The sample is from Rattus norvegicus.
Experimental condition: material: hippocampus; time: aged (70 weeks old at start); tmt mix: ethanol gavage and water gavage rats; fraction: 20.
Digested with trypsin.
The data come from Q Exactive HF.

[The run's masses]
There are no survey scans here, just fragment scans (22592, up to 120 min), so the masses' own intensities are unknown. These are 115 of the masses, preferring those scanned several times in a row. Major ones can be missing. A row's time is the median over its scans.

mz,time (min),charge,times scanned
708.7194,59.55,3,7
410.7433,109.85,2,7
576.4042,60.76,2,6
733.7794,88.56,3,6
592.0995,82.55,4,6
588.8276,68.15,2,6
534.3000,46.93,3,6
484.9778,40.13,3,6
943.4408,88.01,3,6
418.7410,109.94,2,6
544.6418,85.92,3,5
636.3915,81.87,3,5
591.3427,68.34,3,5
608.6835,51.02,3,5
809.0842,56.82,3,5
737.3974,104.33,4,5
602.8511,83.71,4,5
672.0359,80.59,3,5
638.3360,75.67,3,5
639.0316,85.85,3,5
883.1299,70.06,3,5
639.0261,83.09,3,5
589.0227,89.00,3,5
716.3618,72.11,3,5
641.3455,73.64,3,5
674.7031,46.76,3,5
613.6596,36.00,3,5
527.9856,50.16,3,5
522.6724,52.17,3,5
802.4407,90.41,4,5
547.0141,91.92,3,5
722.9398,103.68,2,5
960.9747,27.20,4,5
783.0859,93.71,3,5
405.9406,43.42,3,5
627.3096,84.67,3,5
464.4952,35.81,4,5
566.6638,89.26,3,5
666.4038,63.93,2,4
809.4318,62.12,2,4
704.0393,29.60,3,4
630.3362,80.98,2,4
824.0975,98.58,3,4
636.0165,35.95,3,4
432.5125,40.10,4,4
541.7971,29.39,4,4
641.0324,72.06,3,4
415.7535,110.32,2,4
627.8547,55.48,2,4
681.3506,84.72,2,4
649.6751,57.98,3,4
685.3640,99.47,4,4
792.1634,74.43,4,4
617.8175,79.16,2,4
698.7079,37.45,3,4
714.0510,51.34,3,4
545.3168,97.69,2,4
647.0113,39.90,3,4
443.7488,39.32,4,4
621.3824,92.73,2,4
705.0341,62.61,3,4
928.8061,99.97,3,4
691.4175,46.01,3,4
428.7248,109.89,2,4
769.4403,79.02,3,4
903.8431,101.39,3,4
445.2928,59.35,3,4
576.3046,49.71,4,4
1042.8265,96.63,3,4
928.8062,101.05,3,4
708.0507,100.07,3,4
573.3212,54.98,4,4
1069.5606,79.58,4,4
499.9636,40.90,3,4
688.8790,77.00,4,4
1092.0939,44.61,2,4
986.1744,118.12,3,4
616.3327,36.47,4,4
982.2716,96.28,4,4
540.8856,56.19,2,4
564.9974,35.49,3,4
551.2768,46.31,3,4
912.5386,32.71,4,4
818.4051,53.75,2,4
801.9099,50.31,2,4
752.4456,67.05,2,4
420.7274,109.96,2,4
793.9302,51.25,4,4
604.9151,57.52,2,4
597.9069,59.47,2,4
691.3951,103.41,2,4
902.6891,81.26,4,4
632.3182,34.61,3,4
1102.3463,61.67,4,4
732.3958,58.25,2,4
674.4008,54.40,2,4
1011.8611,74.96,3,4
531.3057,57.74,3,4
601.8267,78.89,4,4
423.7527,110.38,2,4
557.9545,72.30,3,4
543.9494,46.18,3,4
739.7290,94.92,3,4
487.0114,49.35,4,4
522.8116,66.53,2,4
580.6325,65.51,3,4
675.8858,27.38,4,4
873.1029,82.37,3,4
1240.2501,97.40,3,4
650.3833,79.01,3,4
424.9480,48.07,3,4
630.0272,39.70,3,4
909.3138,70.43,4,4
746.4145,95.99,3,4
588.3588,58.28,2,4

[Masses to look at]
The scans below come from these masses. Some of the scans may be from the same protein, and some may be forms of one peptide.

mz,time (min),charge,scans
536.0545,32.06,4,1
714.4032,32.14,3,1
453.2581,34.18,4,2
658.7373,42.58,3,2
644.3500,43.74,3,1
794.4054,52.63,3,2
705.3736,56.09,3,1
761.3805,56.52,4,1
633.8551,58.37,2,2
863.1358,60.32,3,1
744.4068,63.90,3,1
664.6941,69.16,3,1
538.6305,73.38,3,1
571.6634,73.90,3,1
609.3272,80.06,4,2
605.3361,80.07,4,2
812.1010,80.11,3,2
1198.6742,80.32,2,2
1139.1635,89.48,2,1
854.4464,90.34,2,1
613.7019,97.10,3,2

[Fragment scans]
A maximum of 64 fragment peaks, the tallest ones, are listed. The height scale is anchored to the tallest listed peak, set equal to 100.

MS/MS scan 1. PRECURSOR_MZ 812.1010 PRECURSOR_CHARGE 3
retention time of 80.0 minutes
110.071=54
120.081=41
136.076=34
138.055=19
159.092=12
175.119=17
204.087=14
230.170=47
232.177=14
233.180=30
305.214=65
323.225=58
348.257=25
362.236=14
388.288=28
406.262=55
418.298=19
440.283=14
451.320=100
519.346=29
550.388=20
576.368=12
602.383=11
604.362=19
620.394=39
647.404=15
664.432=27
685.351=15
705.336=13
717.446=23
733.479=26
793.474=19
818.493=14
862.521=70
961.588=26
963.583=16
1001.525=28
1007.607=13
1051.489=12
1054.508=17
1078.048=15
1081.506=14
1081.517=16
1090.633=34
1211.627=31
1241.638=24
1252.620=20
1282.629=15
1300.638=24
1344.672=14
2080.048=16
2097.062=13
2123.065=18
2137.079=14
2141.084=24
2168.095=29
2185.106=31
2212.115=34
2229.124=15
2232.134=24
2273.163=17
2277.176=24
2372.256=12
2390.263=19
ID: [TMTpro]-TITLEVEPSDTIENVK[TMTpro] and a calcium ion in place of two protons (+37.947 Da), position not fixed by the fragments
Probability correct: 0.90
Source protein: Ubiquitin-ribosomal protein eL40 fusion protein (Uba52, P62986) (or a close relative)
Peak annotations: 451.320: y(1), 862.521: b(5), 305.214: cleaved tag, 406.262: b(1), 620.394: b(3), 1090.633: b(7), 519.346: b(2), 664.432: y(3), 733.479: b(4), 961.588: b(6), 550.388: y(2), 793.474: y(4), 647.404: y(3)-NH3, 1344.672: y(9), 1007.607: y(6), 602.383: b(3)-H2O

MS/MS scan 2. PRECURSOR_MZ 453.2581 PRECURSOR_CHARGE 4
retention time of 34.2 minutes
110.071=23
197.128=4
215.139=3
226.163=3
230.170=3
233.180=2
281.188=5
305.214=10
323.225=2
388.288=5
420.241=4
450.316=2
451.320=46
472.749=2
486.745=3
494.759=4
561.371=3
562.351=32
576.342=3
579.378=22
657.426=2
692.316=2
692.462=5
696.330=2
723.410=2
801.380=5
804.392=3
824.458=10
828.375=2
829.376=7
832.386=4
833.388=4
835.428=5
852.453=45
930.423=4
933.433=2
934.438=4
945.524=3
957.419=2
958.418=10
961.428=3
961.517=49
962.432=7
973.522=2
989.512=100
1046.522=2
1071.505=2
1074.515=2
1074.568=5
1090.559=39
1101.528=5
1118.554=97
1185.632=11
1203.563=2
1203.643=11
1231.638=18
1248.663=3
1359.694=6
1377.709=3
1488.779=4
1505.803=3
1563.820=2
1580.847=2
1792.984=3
ID: [TMTpro]-DRFEHELQK[TMTpro]
Probability correct: 0.99
Source protein: MTCL family member 3 (Mtcl3, A0ABK0L8H3)
Peak annotations: 989.512: b(5), 1118.554: b(6), 961.517: a(5), 451.320: y(1), 852.453: b(4), 1090.559: a(6), 562.351: y(2)-NH3, 110.071: immonium H, 579.378: y(2), 1231.638: b(7), 1203.643: a(7), 824.458: a(4), 305.214: cleaved tag, 1359.694: b(8), 835.428: b(4)-NH3, 1101.528: b(6)-NH3, 692.462: y(3), 420.241: b(1), 486.745: b(5)-NH3++, 576.342: b(2), 561.371: y(2)-H2O, 226.163: y(1)++, 723.410: b(3)

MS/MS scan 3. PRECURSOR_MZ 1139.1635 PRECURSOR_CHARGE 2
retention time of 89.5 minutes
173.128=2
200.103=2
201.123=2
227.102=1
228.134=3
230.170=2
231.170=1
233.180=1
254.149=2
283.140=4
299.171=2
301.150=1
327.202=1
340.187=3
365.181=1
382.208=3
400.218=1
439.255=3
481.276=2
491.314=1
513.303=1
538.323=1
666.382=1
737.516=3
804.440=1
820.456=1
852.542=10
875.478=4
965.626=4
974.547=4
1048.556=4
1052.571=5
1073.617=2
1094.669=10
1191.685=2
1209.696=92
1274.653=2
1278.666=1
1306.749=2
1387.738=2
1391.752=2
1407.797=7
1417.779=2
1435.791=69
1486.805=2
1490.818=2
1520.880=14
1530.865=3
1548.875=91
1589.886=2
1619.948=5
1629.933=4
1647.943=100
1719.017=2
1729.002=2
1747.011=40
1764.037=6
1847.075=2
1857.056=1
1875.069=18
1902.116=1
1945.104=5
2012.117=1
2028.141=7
ID: [TMTpro]-K[TMTpro]DIEDPEIVVQATVL
Probability correct: 0.99
Source protein: Pyridoxal kinase (Pdxk, O35331)
Peak annotations: 1647.943: b(9), 1209.696: b(5), 1548.875: b(8), 1435.791: b(7), 1747.011: b(10), 1875.069: b(11), 1520.880: a(8), 1094.669: b(4), 852.542: b(2), 1407.797: a(7), 1619.948: a(9), 1629.933: b(9)-H2O, 965.626: b(3), 283.140: internal QAT-H2O, 228.134: internal VQ, 340.187: internal PEI, 1530.865: b(8)-H2O, 737.516: b(1), 439.255: internal PEIV, 1417.779: b(7)-H2O, 1191.685: b(5)-H2O, 1073.617: b(14)++, 1729.002: b(10)-H2O, 1719.017: a(10), 200.103: internal QA, 1306.749: b(6), 1847.075: a(11), 173.128: internal TV-CO, 299.171: internal VQA, 201.123: internal TV, 538.323: internal PEIVV, 227.102: internal PE, 301.150: internal QAT, 327.202: internal VVQ, 400.218: internal VQAT, 1857.056: b(11)-H2O, 513.303: y(5)-H2O, 666.382: internal PEIVVQ, 231.170: y(2)

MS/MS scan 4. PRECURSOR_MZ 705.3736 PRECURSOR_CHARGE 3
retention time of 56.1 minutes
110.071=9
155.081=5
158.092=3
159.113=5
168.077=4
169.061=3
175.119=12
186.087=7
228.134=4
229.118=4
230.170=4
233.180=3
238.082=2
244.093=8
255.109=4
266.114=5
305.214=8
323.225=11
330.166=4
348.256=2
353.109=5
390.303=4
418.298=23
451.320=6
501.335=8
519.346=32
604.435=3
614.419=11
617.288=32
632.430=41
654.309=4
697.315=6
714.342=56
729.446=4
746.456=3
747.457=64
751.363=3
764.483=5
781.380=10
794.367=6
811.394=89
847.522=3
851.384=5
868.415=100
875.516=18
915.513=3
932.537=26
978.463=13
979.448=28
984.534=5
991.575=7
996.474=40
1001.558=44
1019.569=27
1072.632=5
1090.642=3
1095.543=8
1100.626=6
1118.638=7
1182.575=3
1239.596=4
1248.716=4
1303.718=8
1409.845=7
ID: [TMTpro]-LTLDQGSVQGPPPESER
Probability correct: 0.99
Source protein: Gamma-tubulin complex component (Tubgcp2, A6HXD6)
Peak annotations: 868.415: y(8), 811.394: y(7), 747.457: b(4), 714.342: y(6), 1001.558: b(7)-H2O, 632.430: b(3), 996.474: y(9), 519.346: b(2), 617.288: y(5), 979.448: y(9)-NH3, 1019.569: b(7), 932.537: b(6), 418.298: b(1), 875.516: b(5), 978.463: y(9)-H2O, 175.119: y(1), 614.419: b(3)-H2O, 244.093: internal DQ, 1095.543: y(10), 305.214: cleaved tag, 1303.718: b(10), 501.335: b(2)-H2O, 991.575: a(7), 186.087: internal QG, 1118.638: b(8), 697.315: y(6)-NH3, 794.367: y(7)-NH3, 1100.626: b(8)-H2O, 155.081: internal GP, 851.384: y(8)-NH3, 228.134: internal VQ, 1239.596: y(12), 229.118: internal LD, 390.303: a(1), 330.166: internal TLD, 729.446: b(4)-H2O, 604.435: a(3), 1090.642: a(8), 1182.575: y(11), 158.092: y(1)-NH3, 915.513: b(6)-NH3, 847.522: a(5)

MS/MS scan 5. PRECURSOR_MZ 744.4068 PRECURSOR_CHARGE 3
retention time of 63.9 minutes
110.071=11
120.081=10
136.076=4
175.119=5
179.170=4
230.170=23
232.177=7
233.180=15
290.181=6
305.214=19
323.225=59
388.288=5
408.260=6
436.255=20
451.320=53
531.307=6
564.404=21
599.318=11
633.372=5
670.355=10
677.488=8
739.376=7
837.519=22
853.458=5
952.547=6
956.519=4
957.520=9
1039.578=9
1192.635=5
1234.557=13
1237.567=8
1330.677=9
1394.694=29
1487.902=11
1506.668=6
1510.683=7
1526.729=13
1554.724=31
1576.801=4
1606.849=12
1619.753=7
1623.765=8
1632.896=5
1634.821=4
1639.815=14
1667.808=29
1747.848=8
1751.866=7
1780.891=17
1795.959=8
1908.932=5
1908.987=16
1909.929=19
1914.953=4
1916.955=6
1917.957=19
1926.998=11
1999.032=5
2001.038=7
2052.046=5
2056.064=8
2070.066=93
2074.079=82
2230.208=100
ID: no confident match

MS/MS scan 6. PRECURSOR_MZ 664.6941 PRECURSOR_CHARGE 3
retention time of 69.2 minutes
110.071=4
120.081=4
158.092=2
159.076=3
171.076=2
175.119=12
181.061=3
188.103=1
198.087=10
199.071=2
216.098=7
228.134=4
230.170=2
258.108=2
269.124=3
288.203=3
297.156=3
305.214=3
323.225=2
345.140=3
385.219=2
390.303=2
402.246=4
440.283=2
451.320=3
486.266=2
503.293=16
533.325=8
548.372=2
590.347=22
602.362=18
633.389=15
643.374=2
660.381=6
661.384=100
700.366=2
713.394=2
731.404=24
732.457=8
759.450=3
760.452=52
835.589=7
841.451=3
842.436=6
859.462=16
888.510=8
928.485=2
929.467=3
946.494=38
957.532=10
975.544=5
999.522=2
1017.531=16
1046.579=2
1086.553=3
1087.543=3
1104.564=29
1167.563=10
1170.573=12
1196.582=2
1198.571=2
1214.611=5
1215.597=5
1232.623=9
ID: [TMTpro]-IDGAVQSASQEVTNLR
Probability correct: 0.99
Source protein: Kazrin (Kazn, Q5FWS6)
Peak annotations: 661.384: b(4), 760.452: b(5), 946.494: y(8), 1104.564: y(10), 731.404: y(6), 590.347: b(3), 602.362: y(5), 1017.531: y(9), 859.462: y(7), 503.293: y(4), 633.389: a(4), 175.119: y(1), 198.087: internal QS-H2O, 957.532: b(7)-H2O, 1232.623: y(11), 732.457: a(5), 888.510: b(6), 533.325: b(2), 216.098: internal QS, 842.436: y(7)-NH3, 1214.611: y(11)-H2O, 1215.597: y(11)-NH3, 975.544: b(7), 228.134: internal VQ, 402.246: y(3), 1086.553: y(10)-H2O, 841.451: y(7)-H2O, 929.467: y(8)-NH3, 305.214: cleaved tag, 345.140: internal SQE, 288.203: y(2), 1087.543: y(10)-NH3, 159.076: internal SA, 928.485: y(8)-H2O, 385.219: y(3)-NH3, 713.394: y(6)-H2O, 643.374: b(4)-H2O, 999.522: y(9)-H2O, 158.092: y(1)-NH3, 390.303: a(1), 486.266: y(4)-NH3, 1046.579: b(8), 258.108: internal QE, 188.103: internal QS-CO

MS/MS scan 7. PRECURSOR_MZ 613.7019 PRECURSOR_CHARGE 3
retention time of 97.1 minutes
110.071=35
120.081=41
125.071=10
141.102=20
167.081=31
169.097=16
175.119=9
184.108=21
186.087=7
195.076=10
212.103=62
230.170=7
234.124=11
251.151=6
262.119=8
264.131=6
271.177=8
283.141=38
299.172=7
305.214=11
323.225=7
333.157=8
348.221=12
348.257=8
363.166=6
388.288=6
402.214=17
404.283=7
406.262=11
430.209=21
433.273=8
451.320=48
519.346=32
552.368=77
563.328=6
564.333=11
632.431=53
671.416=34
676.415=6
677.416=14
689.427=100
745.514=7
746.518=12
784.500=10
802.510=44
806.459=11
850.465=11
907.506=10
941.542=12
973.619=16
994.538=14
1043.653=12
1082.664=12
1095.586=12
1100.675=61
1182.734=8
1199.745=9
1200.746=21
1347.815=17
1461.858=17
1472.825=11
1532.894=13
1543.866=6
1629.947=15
ID: [TMTpro]-TILLTSTELFQLR
Probability correct: 0.90
Source protein: Protein VAC14 homolog (Vac14, Q80W92)
Peak annotations: 632.431: b(3), 120.081: immonium F, 519.346: b(2), 305.214: cleaved tag, 406.262: b(1), 175.119: y(1), 271.177: y(2)-NH3, 745.514: b(4), 676.415: y(5), 563.328: y(4)

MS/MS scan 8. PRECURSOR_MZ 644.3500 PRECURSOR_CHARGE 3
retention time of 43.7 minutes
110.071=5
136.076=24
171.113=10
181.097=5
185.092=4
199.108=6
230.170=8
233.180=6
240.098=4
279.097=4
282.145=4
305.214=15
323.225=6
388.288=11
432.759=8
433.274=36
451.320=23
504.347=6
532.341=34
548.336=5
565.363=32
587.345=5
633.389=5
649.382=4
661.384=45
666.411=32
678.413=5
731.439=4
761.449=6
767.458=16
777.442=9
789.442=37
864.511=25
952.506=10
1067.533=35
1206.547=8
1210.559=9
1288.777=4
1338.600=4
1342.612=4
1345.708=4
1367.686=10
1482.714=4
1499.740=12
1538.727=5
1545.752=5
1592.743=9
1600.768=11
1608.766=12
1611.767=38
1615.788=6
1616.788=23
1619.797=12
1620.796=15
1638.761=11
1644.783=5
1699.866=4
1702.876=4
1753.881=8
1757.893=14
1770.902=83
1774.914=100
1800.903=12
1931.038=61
ID: [TMTpro]-QVEQYDPTTNK[TMTpro]
Probability correct: 0.99
Source protein: Nuclear restricted protein in brain (Enc1, A0A8I5Y5L9)
Peak annotations: 1931.038: parent, 661.384: b(3), 789.442: b(4), 433.274: b(1), 1067.533: b(6), 532.341: b(2), 565.363: y(2), 666.411: y(3), 864.511: y(5), 136.076: immonium Y, 451.320: y(1), 767.458: y(4), 305.214: cleaved tag, 952.506: b(5), 432.759: y(5)++, 761.449: a(4), 504.347: a(2), 633.389: a(3), 548.336: y(2)-NH3, 649.382: y(3)-NH3

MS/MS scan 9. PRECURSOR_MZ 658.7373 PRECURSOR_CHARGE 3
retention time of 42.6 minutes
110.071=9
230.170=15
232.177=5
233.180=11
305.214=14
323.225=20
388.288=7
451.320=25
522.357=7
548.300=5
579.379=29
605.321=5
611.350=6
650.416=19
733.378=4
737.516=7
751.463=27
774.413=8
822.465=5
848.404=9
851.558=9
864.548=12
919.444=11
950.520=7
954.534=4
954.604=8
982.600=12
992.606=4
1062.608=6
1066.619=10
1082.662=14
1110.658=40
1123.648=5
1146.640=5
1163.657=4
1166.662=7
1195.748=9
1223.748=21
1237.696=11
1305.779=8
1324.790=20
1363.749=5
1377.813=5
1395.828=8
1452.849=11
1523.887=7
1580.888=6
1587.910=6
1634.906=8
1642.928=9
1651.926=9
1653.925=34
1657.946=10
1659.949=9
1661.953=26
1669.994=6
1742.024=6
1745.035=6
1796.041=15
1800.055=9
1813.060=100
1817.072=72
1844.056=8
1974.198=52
ID: [TMTpro]-K[TMTpro]NMQLTAGAK[TMTpro]
Probability correct: 0.99
Source protein: Pre-mRNA-splicing factor SPF27 (Bcas2, F7F5E6)
Peak annotations: 1974.198: parent, 1110.658: b(4), 579.379: y(3), 751.463: y(5), 451.320: y(1), 1223.748: b(5), 1324.790: b(6), 650.416: y(4), 1082.662: a(4), 305.214: cleaved tag, 864.548: y(6), 982.600: b(3), 1452.849: b(8), 1237.696: y(9), 851.558: b(2), 1195.748: a(5), 1395.828: b(7), 954.604: a(3), 1523.887: b(9), 522.357: y(2), 737.516: b(1), 1377.813: b(7)-H2O, 1123.648: y(8), 992.606: y(7)

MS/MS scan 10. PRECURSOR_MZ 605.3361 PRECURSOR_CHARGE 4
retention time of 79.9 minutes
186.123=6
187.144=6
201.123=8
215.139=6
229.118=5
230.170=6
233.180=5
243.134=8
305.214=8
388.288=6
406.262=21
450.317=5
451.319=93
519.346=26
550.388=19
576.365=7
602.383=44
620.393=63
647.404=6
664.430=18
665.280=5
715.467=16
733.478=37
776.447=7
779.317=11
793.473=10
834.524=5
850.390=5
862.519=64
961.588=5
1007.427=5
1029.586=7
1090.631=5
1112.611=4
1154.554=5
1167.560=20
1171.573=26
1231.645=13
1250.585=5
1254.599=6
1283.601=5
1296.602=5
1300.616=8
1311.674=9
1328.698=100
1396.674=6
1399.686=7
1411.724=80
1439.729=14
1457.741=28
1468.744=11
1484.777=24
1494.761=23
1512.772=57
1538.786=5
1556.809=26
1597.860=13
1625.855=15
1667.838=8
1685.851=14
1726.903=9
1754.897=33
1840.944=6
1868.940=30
Relative to scan 1, the neutral mass is about 15.97 Da lighter. Shared peaks include that scan's b(4), b(5), b(6), b(7), y(1), y(2), y(3) and y(4). Shifted by that mass: scan 1's y(9) to 1328.698.
ID: [TMTpro]-TITLEVEPSDTIENVK[TMTpro] plus a sodium ion in place of a proton (+21.982 Da), site not determined
Probability correct: 0.90
Source protein: Ubiquitin-ribosomal protein eL40 fusion protein (Uba52, P62986) (or a close relative)
Peak annotations: 1328.698: y(9), 451.319: y(1), 1411.724: b(10), 862.519: b(5), 620.393: b(3), 1512.772: b(11), 602.383: b(3)-H2O, 733.478: b(4), 1754.897: b(13), 1868.940: b(14), 1457.741: y(10), 519.346: b(2), 1556.809: y(11), 1484.777: a(11), 1494.761: b(11)-H2O, 406.262: b(1), 550.388: y(2), 664.430: y(3), 715.467: b(4)-H2O, 1625.855: b(12), 1439.729: y(10)-H2O, 1685.851: y(12), 1597.860: a(12), 1231.645: y(8), 793.473: y(4), 1726.903: a(13), 1311.674: y(9)-NH3, 1667.838: y(12)-H2O, 305.214: cleaved tag, 243.134: internal LE, 201.123: internal EV-CO, 776.447: y(4)-NH3, 1840.944: a(14), 187.144: internal IT-CO, 647.404: y(3)-NH3, 215.139: internal IT, 961.588: b(6), 1090.631: b(7), 1538.786: y(11)-H2O, 229.118: internal EV, 834.524: a(5)

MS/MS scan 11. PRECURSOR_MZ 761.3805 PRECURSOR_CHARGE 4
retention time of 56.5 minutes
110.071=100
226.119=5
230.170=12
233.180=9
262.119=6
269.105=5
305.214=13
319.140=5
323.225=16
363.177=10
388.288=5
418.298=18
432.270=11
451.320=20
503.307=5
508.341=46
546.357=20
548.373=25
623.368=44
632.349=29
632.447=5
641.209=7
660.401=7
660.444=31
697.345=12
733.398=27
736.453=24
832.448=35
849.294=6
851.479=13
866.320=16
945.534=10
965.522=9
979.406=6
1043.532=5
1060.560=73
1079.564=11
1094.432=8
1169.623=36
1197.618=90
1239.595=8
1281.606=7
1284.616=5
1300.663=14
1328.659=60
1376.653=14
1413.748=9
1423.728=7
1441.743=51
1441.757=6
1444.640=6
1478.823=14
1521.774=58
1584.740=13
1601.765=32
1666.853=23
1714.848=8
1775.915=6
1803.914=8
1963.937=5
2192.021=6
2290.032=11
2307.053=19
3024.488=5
ID: [TMTpro]-LQNGDLDHMIPQHC[Carbamidomethyl]NNDLDGK[TMTpro]
Probability correct: 0.99
Source protein: Metal cation symporter ZIP14 (Slc39a14, A0A8I6ABU1)
Peak annotations: 110.071: immonium H, 1197.618: b(8), 1060.560: b(7), 1328.659: b(9), 1521.774: b(11)-NH3, 1441.743: b(10), 508.341: y(2), 623.368: y(3), 1169.623: a(8), 832.448: b(5), 1601.765: y(11), 736.453: y(4), 1666.853: b(12), 451.320: y(1), 546.357: b(2), 2307.053: b(17), 418.298: b(1), 1376.653: y(9), 1300.663: a(9), 305.214: cleaved tag, 851.479: y(5), 1584.740: y(11)-NH3, 2290.032: b(17)-NH3, 1079.564: y(7), 363.177: internal PQH, 945.534: b(6), 1413.748: a(10), 965.522: y(6), 1239.595: y(8), 1803.914: b(13), 1714.848: y(12), 660.401: b(3), 1423.728: b(10)-H2O, 2192.021: b(16), 1775.915: a(13), 269.105: internal HM, 226.119: internal PQ, 1963.937: b(14), 1043.532: b(7)-NH3

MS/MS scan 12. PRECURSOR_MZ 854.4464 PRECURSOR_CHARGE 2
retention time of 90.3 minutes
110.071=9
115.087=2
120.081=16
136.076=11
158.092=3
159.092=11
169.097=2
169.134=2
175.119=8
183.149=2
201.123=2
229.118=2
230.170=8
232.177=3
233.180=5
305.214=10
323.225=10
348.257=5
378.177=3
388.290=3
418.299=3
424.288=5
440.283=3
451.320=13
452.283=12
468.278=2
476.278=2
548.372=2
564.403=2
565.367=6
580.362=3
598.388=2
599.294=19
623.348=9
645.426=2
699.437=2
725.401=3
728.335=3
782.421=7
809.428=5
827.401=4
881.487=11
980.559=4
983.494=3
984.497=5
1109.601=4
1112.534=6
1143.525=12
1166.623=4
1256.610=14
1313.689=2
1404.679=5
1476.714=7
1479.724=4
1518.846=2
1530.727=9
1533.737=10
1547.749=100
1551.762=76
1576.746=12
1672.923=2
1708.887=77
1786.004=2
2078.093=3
ID: [TMTpro]-FLC[Carbamidomethyl]GVVEGFYGR
Probability correct: 0.99
Source protein: Protein O-GlcNAcase (Oga, Q8VIJ5)
Peak annotations: 599.294: y(5), 120.081: immonium F, 1256.610: y(11), 452.283: b(1), 1143.525: y(10), 136.076: immonium Y, 881.487: b(5), 305.214: cleaved tag, 175.119: y(1), 782.421: b(4), 565.367: b(2), 424.288: a(1), 980.559: b(6), 1109.601: b(7), 827.401: y(7), 1166.623: b(8), 378.177: y(3)-NH3, 725.401: b(3), 983.494: y(9), 158.092: y(1)-NH3, 728.335: y(6), 1313.689: b(9)

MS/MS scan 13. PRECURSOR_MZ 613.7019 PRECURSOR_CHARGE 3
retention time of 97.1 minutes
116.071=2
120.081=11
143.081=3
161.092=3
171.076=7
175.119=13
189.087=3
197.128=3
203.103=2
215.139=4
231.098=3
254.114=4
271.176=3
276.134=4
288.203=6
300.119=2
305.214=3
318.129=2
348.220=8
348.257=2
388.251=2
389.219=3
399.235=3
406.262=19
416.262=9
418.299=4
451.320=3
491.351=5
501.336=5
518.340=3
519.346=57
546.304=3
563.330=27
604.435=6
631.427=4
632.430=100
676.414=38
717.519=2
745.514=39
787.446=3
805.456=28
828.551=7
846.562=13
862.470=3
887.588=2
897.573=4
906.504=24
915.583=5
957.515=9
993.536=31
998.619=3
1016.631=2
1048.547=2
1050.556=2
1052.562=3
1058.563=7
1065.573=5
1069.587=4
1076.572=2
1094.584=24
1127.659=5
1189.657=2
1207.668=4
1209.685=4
Same precursor as scan 7 and at about the same time. The peaks in common include scan 7's b(1), b(2), b(3), b(4), y(1), y(4) and y(5).
ID: [TMTpro]-TILLTSTELFQLR
Probability correct: 0.99
Source protein: Protein VAC14 homolog (Vac14, Q80W92)
Peak annotations: 632.430: b(3), 519.346: b(2), 745.514: b(4), 676.414: y(5), 993.536: y(8), 805.456: y(6), 563.330: y(4), 906.504: y(7), 1094.584: y(9), 406.262: b(1), 846.562: b(5), 175.119: y(1), 120.081: immonium F, 416.262: y(3), 171.076: internal TS-H2O, 828.551: b(5)-H2O, 604.435: a(3), 288.203: y(2), 501.336: b(2)-H2O, 915.583: b(6)-H2O, 491.351: a(2), 276.134: internal FQ, 1207.668: y(10), 215.139: internal LT, 231.098: internal TE, 197.128: internal LT-H2O, 271.176: y(2)-NH3, 787.446: y(6)-H2O, 399.235: y(3)-NH3, 389.219: internal LFQ, 546.304: y(4)-NH3, 161.092: internal TS-CO, 305.214: cleaved tag, 189.087: internal TS, 1016.631: b(7)-H2O, 717.519: a(4), 1076.572: y(9)-H2O, 203.103: internal TE-CO, 300.119: internal STE-H2O, 1189.657: y(10)-H2O, 318.129: internal STE

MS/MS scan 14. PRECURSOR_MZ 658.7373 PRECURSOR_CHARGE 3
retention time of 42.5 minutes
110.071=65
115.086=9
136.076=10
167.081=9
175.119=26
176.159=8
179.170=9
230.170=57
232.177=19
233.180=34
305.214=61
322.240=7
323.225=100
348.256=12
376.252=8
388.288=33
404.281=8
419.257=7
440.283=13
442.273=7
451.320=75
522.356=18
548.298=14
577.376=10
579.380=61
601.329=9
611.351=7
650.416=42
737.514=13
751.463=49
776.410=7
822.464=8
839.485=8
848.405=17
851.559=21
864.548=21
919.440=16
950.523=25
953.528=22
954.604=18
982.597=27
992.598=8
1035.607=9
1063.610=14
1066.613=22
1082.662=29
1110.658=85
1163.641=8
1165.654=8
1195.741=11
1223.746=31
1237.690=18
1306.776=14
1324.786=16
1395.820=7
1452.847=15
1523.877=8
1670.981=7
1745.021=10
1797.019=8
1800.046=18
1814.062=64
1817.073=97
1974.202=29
The same precursor as scan 9 and at about the same time. Shared peaks include scan 9's y(1), y(2), y(3), y(4), y(5), y(6), y(7) and y(9).
ID: [TMTpro]-K[TMTpro]NMQLTAGAK[TMTpro]
Probability correct: 0.99
Source protein: Pre-mRNA-splicing factor SPF27 (Bcas2, F7F5E6)
Peak annotations: 1110.658: b(4), 451.320: y(1), 305.214: cleaved tag, 579.380: y(3), 751.463: y(5), 650.416: y(4), 1223.746: b(5), 1082.662: a(4), 1974.202: parent, 982.597: b(3), 864.548: y(6), 851.559: b(2), 954.604: a(3), 1237.690: y(9), 522.356: y(2), 1324.786: b(6), 1452.847: b(8), 1306.776: b(6)-H2O, 737.514: b(1), 1195.741: a(5), 1523.877: b(9), 992.598: y(7), 1395.820: b(7)

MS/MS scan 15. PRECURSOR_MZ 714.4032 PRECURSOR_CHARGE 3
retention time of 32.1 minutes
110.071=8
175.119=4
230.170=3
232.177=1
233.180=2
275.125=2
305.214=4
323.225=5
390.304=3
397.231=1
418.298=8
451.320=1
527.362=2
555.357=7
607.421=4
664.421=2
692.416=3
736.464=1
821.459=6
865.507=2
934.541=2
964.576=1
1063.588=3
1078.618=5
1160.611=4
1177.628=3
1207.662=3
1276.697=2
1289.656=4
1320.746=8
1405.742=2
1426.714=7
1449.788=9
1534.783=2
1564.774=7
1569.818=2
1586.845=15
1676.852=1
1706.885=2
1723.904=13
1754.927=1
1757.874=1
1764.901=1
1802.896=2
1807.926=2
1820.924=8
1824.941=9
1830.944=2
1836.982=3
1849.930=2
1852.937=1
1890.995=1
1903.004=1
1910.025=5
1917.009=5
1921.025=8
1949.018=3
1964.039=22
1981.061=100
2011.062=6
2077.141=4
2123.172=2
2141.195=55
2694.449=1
ID: [TMTpro]-LHHELENVEEK[TMTpro]R
Probability correct: 0.99
Source protein: MTCL family member 3 (Mtcl3, A0ABK0L8H3)
Peak annotations: 2141.195: parent, 1586.845: y(10), 1723.904: y(11), 1449.788: y(9), 110.071: immonium H, 418.298: b(1), 1320.746: y(8), 555.357: b(2), 821.459: b(4), 1078.618: y(6), 175.119: y(1), 607.421: y(2), 305.214: cleaved tag, 1160.611: b(7)-NH3, 1177.628: b(7), 692.416: b(3), 1207.662: y(7), 1063.588: b(6), 390.304: a(1), 527.362: a(2), 934.541: b(5), 664.421: a(3), 1569.818: y(10)-NH3, 1276.697: b(8), 865.507: y(4), 1534.783: b(10), 1405.742: b(9), 1706.885: y(11)-NH3, 964.576: y(5), 736.464: y(3)

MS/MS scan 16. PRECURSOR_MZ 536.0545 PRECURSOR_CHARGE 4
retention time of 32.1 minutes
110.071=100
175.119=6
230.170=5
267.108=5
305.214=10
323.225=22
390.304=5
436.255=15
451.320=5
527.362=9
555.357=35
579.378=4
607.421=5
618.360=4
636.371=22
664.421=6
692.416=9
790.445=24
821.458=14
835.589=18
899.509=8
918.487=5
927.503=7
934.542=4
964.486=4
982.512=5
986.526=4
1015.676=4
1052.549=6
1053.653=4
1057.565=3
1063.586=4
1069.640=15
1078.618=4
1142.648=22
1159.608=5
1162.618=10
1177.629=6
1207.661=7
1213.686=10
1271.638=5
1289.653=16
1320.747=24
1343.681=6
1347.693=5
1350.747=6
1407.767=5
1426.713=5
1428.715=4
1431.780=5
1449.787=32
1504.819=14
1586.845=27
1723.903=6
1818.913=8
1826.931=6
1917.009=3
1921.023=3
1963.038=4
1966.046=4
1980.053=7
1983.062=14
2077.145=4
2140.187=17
Same neutral mass as scan 15, in a different charge state and at about the same time. The peaks in common include scan 15's y(1), y(2), y(6), y(7), y(8), y(9), y(10) and y(11).
ID: [TMTpro]-LHHELENVEEK[TMTpro]R
Probability correct: 0.99
Source protein: MTCL family member 3 (Mtcl3, A0ABK0L8H3)
Peak annotations: 110.071: immonium H, 555.357: b(2), 1449.787: y(9), 1586.845: y(10), 1320.747: y(8), 821.458: b(4), 305.214: cleaved tag, 527.362: a(2), 692.416: b(3), 1207.661: y(7), 175.119: y(1), 1723.903: y(11), 1177.629: b(7), 664.421: a(3), 607.421: y(2), 1159.608: b(7)-H2O, 390.304: a(1), 267.108: internal HE, 1431.780: y(9)-H2O, 1078.618: y(6), 1063.586: b(6), 934.542: b(5)

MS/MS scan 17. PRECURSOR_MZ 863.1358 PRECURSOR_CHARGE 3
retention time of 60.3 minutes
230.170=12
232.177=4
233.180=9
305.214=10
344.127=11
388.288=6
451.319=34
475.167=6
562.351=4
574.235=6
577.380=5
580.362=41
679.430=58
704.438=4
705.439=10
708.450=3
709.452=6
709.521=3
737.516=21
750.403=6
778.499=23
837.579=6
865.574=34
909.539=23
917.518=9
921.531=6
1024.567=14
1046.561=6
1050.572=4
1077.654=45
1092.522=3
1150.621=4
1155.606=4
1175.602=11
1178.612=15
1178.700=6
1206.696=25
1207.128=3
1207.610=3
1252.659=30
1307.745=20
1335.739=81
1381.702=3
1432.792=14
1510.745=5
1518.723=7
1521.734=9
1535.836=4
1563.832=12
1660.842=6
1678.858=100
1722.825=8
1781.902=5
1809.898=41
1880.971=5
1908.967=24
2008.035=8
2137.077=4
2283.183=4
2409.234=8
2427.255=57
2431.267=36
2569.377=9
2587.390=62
ID: [TMTpro]-K[TMTpro]QPDEEPMDMVVEK[TMTpro]
Probability correct: 0.99
Source protein: Protein O-GlcNAcase (Oga, Q8VIJ5)
Peak annotations: 1678.858: b(9), 1335.739: b(6), 2587.390: parent, 679.430: y(3), 1077.654: b(4), 1809.898: b(10), 580.362: y(2), 865.574: b(2), 451.319: y(1), 1252.659: y(8), 1206.696: b(5), 1908.967: b(11), 778.499: y(4), 909.539: y(5), 737.516: b(1), 1307.745: a(6), 1024.567: y(6), 1432.792: b(7), 1563.832: b(8), 344.127: internal PMD, 305.214: cleaved tag, 1722.825: y(12), 2008.035: b(12), 475.167: internal PMDM, 837.579: a(2), 1660.842: b(9)-H2O, 574.235: internal PMDMV, 1178.700: a(5), 1510.745: y(10), 1781.902: a(10), 1880.971: a(11), 562.351: y(2)-H2O, 1155.606: y(7), 1535.836: a(8), 2137.077: b(13), 1381.702: y(9), 709.521: a(1)

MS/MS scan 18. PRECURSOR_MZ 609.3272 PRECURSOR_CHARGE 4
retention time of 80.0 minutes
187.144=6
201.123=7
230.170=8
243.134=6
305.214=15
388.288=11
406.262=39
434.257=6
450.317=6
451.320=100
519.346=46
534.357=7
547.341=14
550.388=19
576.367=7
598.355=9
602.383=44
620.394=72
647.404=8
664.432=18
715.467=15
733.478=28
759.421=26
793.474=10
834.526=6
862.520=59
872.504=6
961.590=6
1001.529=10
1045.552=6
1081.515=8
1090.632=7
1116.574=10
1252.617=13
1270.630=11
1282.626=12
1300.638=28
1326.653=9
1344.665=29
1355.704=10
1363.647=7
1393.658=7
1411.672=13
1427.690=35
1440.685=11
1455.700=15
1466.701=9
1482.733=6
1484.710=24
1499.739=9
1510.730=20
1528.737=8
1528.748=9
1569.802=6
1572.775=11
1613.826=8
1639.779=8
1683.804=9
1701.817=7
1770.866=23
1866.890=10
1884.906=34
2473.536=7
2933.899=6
Same neutral mass as scan 1, in a different charge state and at about the same time. Recurring here: that scan's b(5), b(6), b(7), y(1), y(2), y(3), y(4) and y(9).
ID: [TMTpro]-TITLEVEPSDTIENVK[TMTpro], carrying a calcium ion in place of two protons (+37.947 Da) at an undetermined site
Probability correct: 0.90
Source protein: Ubiquitin-ribosomal protein eL40 fusion protein (Uba52, P62986) (or a close relative)
Peak annotations: 451.320: y(1), 620.394: b(3), 862.520: b(5), 519.346: b(2), 602.383: b(3)-H2O, 406.262: b(1), 1427.690: b(10), 1884.906: b(14), 1344.665: y(9), 733.478: b(4), 1770.866: b(13), 1510.730: b(11)-H2O, 550.388: y(2), 664.432: y(3), 1455.700: y(10)-H2O, 305.214: cleaved tag, 715.467: b(4)-H2O, 1572.775: y(11), 793.474: y(4), 1866.890: b(14)-H2O, 1683.804: y(12)-H2O, 1326.653: y(9)-H2O, 647.404: y(3)-NH3, 1528.737: b(11), 1701.817: y(12), 1090.632: b(7), 243.134: internal LE, 961.590: b(6), 834.526: a(5)

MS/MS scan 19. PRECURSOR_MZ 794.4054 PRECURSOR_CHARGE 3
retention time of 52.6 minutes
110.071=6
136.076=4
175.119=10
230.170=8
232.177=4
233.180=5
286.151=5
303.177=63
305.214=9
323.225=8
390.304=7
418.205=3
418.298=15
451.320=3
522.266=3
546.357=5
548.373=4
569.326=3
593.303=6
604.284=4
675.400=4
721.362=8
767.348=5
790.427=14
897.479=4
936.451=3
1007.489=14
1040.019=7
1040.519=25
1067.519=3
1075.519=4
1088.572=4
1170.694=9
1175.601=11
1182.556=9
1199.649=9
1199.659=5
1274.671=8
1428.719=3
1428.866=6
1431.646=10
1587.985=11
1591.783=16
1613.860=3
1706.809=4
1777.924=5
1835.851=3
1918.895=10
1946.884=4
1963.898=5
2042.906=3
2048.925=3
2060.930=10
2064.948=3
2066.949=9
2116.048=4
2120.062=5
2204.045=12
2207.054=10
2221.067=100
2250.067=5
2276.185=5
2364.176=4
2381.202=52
ID: [TMTpro]-IQEDYNDK[TMTpro]YWDQR
Probability correct: 0.99
Source protein: Gamma-tubulin complex component (Tubgcp2, A6HXD6)
Peak annotations: 303.177: y(2), 2381.202: parent, 1591.783: y(9), 418.298: b(1), 790.427: b(4), 175.119: y(1), 1199.649: y(6), 1182.556: b(7), 305.214: cleaved tag, 1040.019: b(11)++, 390.304: a(1), 1777.924: b(9), 286.151: y(2)-NH3, 767.348: y(5), 1963.898: y(12), 546.357: b(2), 1946.884: y(12)-NH3, 897.479: internal DK[TMTpro]YW, 1706.809: y(10), 136.076: immonium Y, 675.400: b(3), 604.284: y(4), 1835.851: y(11), 1428.719: y(8), 418.205: y(3)

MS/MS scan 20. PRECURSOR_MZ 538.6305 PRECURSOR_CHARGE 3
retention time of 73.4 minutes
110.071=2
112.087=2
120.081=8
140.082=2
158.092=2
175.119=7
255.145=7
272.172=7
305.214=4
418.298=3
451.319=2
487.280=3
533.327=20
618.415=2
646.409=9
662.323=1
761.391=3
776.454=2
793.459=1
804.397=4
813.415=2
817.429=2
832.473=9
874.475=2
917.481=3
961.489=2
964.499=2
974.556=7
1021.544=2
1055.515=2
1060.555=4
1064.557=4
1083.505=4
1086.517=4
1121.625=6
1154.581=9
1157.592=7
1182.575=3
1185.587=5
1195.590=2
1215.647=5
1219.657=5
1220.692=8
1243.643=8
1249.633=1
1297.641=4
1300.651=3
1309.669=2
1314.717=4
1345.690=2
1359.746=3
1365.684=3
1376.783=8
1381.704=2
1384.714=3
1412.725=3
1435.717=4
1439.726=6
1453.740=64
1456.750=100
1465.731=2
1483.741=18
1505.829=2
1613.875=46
ID: no confident match

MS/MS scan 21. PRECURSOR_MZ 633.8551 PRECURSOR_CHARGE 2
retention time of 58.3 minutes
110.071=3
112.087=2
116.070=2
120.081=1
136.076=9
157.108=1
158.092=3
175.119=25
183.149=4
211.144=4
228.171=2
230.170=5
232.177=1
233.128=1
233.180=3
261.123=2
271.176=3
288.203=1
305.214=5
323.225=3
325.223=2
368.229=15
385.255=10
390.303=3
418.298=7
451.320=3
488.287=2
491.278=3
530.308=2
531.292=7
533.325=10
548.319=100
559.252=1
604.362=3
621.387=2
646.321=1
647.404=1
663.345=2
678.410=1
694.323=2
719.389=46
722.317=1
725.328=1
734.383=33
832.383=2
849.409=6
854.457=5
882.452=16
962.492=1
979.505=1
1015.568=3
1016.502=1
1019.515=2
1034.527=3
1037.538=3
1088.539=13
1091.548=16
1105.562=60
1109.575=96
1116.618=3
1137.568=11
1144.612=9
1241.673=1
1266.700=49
ID: [TMTpro]-LDADYPLR
Probability correct: 0.99
Source protein: Density-regulated protein (Denr, B0BNB2)
Peak annotations: 548.319: y(4), 1266.700: parent, 719.389: b(4), 734.383: y(6), 175.119: y(1), 882.452: b(5), 368.229: y(3)-NH3, 385.255: y(3), 533.325: b(2), 136.076: immonium Y, 418.298: b(1), 531.292: y(4)-NH3, 849.409: y(7), 305.214: cleaved tag, 854.457: a(5), 183.149: internal PL-CO, 211.144: internal PL, 390.303: a(1), 604.362: b(3), 271.176: y(2)-NH3, 158.092: y(1)-NH3, 663.345: y(5), 112.087: immonium R-NH3, 261.123: internal YP, 530.308: y(4)-H2O, 832.383: y(7)-NH3, 979.505: b(6), 233.128: internal YP-CO, 646.321: y(5)-NH3, 157.108: y(1)-H2O, 288.203: y(2)

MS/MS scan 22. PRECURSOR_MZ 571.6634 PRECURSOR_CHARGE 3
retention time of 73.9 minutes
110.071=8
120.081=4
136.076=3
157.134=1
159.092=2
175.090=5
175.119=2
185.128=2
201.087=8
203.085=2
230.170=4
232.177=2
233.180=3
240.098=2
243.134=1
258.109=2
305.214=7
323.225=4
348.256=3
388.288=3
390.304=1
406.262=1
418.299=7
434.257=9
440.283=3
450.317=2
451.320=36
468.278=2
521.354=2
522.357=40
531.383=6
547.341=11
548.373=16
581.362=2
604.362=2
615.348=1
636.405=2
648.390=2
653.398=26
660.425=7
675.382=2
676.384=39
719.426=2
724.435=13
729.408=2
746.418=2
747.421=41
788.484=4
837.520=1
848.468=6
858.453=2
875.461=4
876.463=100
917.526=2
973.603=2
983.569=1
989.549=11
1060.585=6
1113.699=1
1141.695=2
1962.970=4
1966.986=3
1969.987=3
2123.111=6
ID: [TMTpro]-ELEAELAMAK[TMTpro]
Probability correct: 0.99
Source protein: Kazrin (Kazn, Q5FWS6)
Peak annotations: 876.463: b(5), 747.421: b(4), 522.357: y(2), 676.384: b(3), 451.320: y(1), 653.398: y(3), 724.435: y(4), 989.549: b(6), 547.341: b(2), 434.257: b(1), 201.087: internal EA, 305.214: cleaved tag, 1060.585: b(7), 848.468: a(5), 175.090: internal AM-CO, 203.085: internal AM, 858.453: b(5)-H2O, 719.426: a(4), 648.390: a(3), 729.408: b(4)-H2O, 185.128: internal LA, 837.520: y(5), 157.134: internal LA-CO, 243.134: internal LE, 406.262: a(1)

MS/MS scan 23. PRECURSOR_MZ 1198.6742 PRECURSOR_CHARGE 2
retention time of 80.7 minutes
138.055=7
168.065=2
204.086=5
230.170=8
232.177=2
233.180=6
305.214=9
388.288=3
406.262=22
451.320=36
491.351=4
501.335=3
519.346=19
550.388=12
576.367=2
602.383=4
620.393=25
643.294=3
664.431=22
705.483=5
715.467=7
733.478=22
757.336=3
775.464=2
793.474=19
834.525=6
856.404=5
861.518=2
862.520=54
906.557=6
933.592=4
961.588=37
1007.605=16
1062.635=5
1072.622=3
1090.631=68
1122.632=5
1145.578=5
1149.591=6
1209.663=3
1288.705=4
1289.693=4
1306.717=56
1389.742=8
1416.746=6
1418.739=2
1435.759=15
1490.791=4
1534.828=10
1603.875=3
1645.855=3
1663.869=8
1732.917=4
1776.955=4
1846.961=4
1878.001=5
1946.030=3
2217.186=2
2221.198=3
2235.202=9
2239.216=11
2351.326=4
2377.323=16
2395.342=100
Compared with scan 10, this peptide measures about 21.98 Da lighter. The peaks in common include scan 10's b(4), b(5), b(6), b(7), y(1), y(2), y(3) and y(4). Shifted by that mass: that scan's b(10) to 1389.742, b(11) to 1490.791, b(12) to 1603.875, b(13) to 1732.917, b(14) to 1846.961.
ID: [TMTpro]-TITLEVEPSDTIENVK[TMTpro]
Probability correct: 0.99
Source protein: Ubiquitin-ribosomal protein eL40 fusion protein (Uba52, P62986) (or a close relative)
Peak annotations: 1090.631: b(7), 1306.717: y(9), 862.520: b(5), 961.588: b(6), 451.320: y(1), 620.393: b(3), 733.478: b(4), 664.431: y(3), 406.262: b(1), 519.346: b(2), 793.474: y(4), 1007.605: y(6), 1435.759: y(10), 550.388: y(2), 1534.828: y(11), 305.214: cleaved tag, 1389.742: b(10), 1663.869: y(12), 715.467: b(4)-H2O, 834.525: a(5), 906.557: y(5), 1878.001: y(14), 1062.635: a(7), 1122.632: y(7), 705.483: a(4), 1289.693: y(9)-NH3, 1732.917: b(13), 1776.955: y(13), 1490.791: b(11), 1288.705: y(9)-H2O, 1846.961: b(14), 933.592: a(6), 491.351: a(2), 602.383: b(3)-H2O, 1946.030: b(15), 1209.663: y(8), 643.294: internal PSDTIE, 501.335: b(2)-H2O, 1645.855: y(12)-H2O, 1072.622: b(7)-H2O, 1603.875: b(12), 775.464: y(4)-H2O, 1418.739: y(10)-NH3

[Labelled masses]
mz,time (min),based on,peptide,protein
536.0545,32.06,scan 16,[TMTpro]-LHHELENVEEK[TMTpro]R,Mtcl3
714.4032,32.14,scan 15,[TMTpro]-LHHELENVEEK[TMTpro]R,Mtcl3
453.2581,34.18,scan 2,[TMTpro]-DRFEHELQK[TMTpro],Mtcl3
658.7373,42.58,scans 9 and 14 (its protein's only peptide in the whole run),[TMTpro]-K[TMTpro]NMQLTAGAK[TMTpro],Bcas2 (rests on one peptide)
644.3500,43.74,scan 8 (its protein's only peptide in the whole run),[TMTpro]-QVEQYDPTTNK[TMTpro],Enc1 (rests on one peptide)
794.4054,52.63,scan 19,[TMTpro]-IQEDYNDK[TMTpro]YWDQR,Tubgcp2
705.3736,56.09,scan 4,[TMTpro]-LTLDQGSVQGPPPESER,Tubgcp2
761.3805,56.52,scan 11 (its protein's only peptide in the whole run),[TMTpro]-LQNGDLDHMIPQHC[Carbamidomethyl]NNDLDGK[TMTpro],Slc39a14 (rests on one peptide)
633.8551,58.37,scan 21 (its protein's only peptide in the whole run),[TMTpro]-LDADYPLR,Denr (rests on one peptide)
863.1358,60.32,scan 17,[TMTpro]-K[TMTpro]QPDEEPMDMVVEK[TMTpro],Oga
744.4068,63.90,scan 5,unknown,-
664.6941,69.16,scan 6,[TMTpro]-IDGAVQSASQEVTNLR,Kazn
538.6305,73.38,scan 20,unknown,-
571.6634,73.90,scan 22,[TMTpro]-ELEAELAMAK[TMTpro],Kazn
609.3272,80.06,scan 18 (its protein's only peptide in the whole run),[TMTpro]-TITLEVEPSDTIENVK[TMTpro] with a calcium ion in place of two protons (+37.947 Da); the site is not settled,Uba52 (or a close relative) (rests on one peptide)
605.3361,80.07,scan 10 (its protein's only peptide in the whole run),[TMTpro]-TITLEVEPSDTIENVK[TMTpro] + a sodium ion in place of a proton (+21.982 Da) (site open),Uba52 (or a close relative) (rests on one peptide)
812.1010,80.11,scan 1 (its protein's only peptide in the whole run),"[TMTpro]-TITLEVEPSDTIENVK[TMTpro] and a calcium ion in place of two protons (+37.947 Da), position not fixed by the fragments",Uba52 (or a close relative) (rests on one peptide)
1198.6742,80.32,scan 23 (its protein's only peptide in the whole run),[TMTpro]-TITLEVEPSDTIENVK[TMTpro],Uba52 (or a close relative) (rests on one peptide)
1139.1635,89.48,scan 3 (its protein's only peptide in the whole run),[TMTpro]-K[TMTpro]DIEDPEIVVQATVL,Pdxk (rests on one peptide)
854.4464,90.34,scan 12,[TMTpro]-FLC[Carbamidomethyl]GVVEGFYGR,Oga
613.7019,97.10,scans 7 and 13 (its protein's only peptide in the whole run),[TMTpro]-TILLTSTELFQLR,Vac14 (rests on one peptide)

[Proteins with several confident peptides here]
- Scans 2, 15 and 16: 2 peptides of MTCL family member 3 (Mtcl3, A0ABK0L8H3). These scans cover residues 448-459 and 548-556 of its 974 residues.
- Scans 4 and 19: 2 peptides of Gamma-tubulin complex component (Tubgcp2, A6HXD6). These scans cover residues 419-431 and 778-794 of its 905 residues.
- Scans 6 and 22: 2 peptides of Kazrin (Kazn, Q5FWS6). These scans cover residues 12-27 and 240-249 of its 780 residues.
- Scans 12 and 17: 2 peptides of Protein O-GlcNAcase (Oga, Q8VIJ5). These scans cover residues 60-71 and 458-471 of its 916 residues.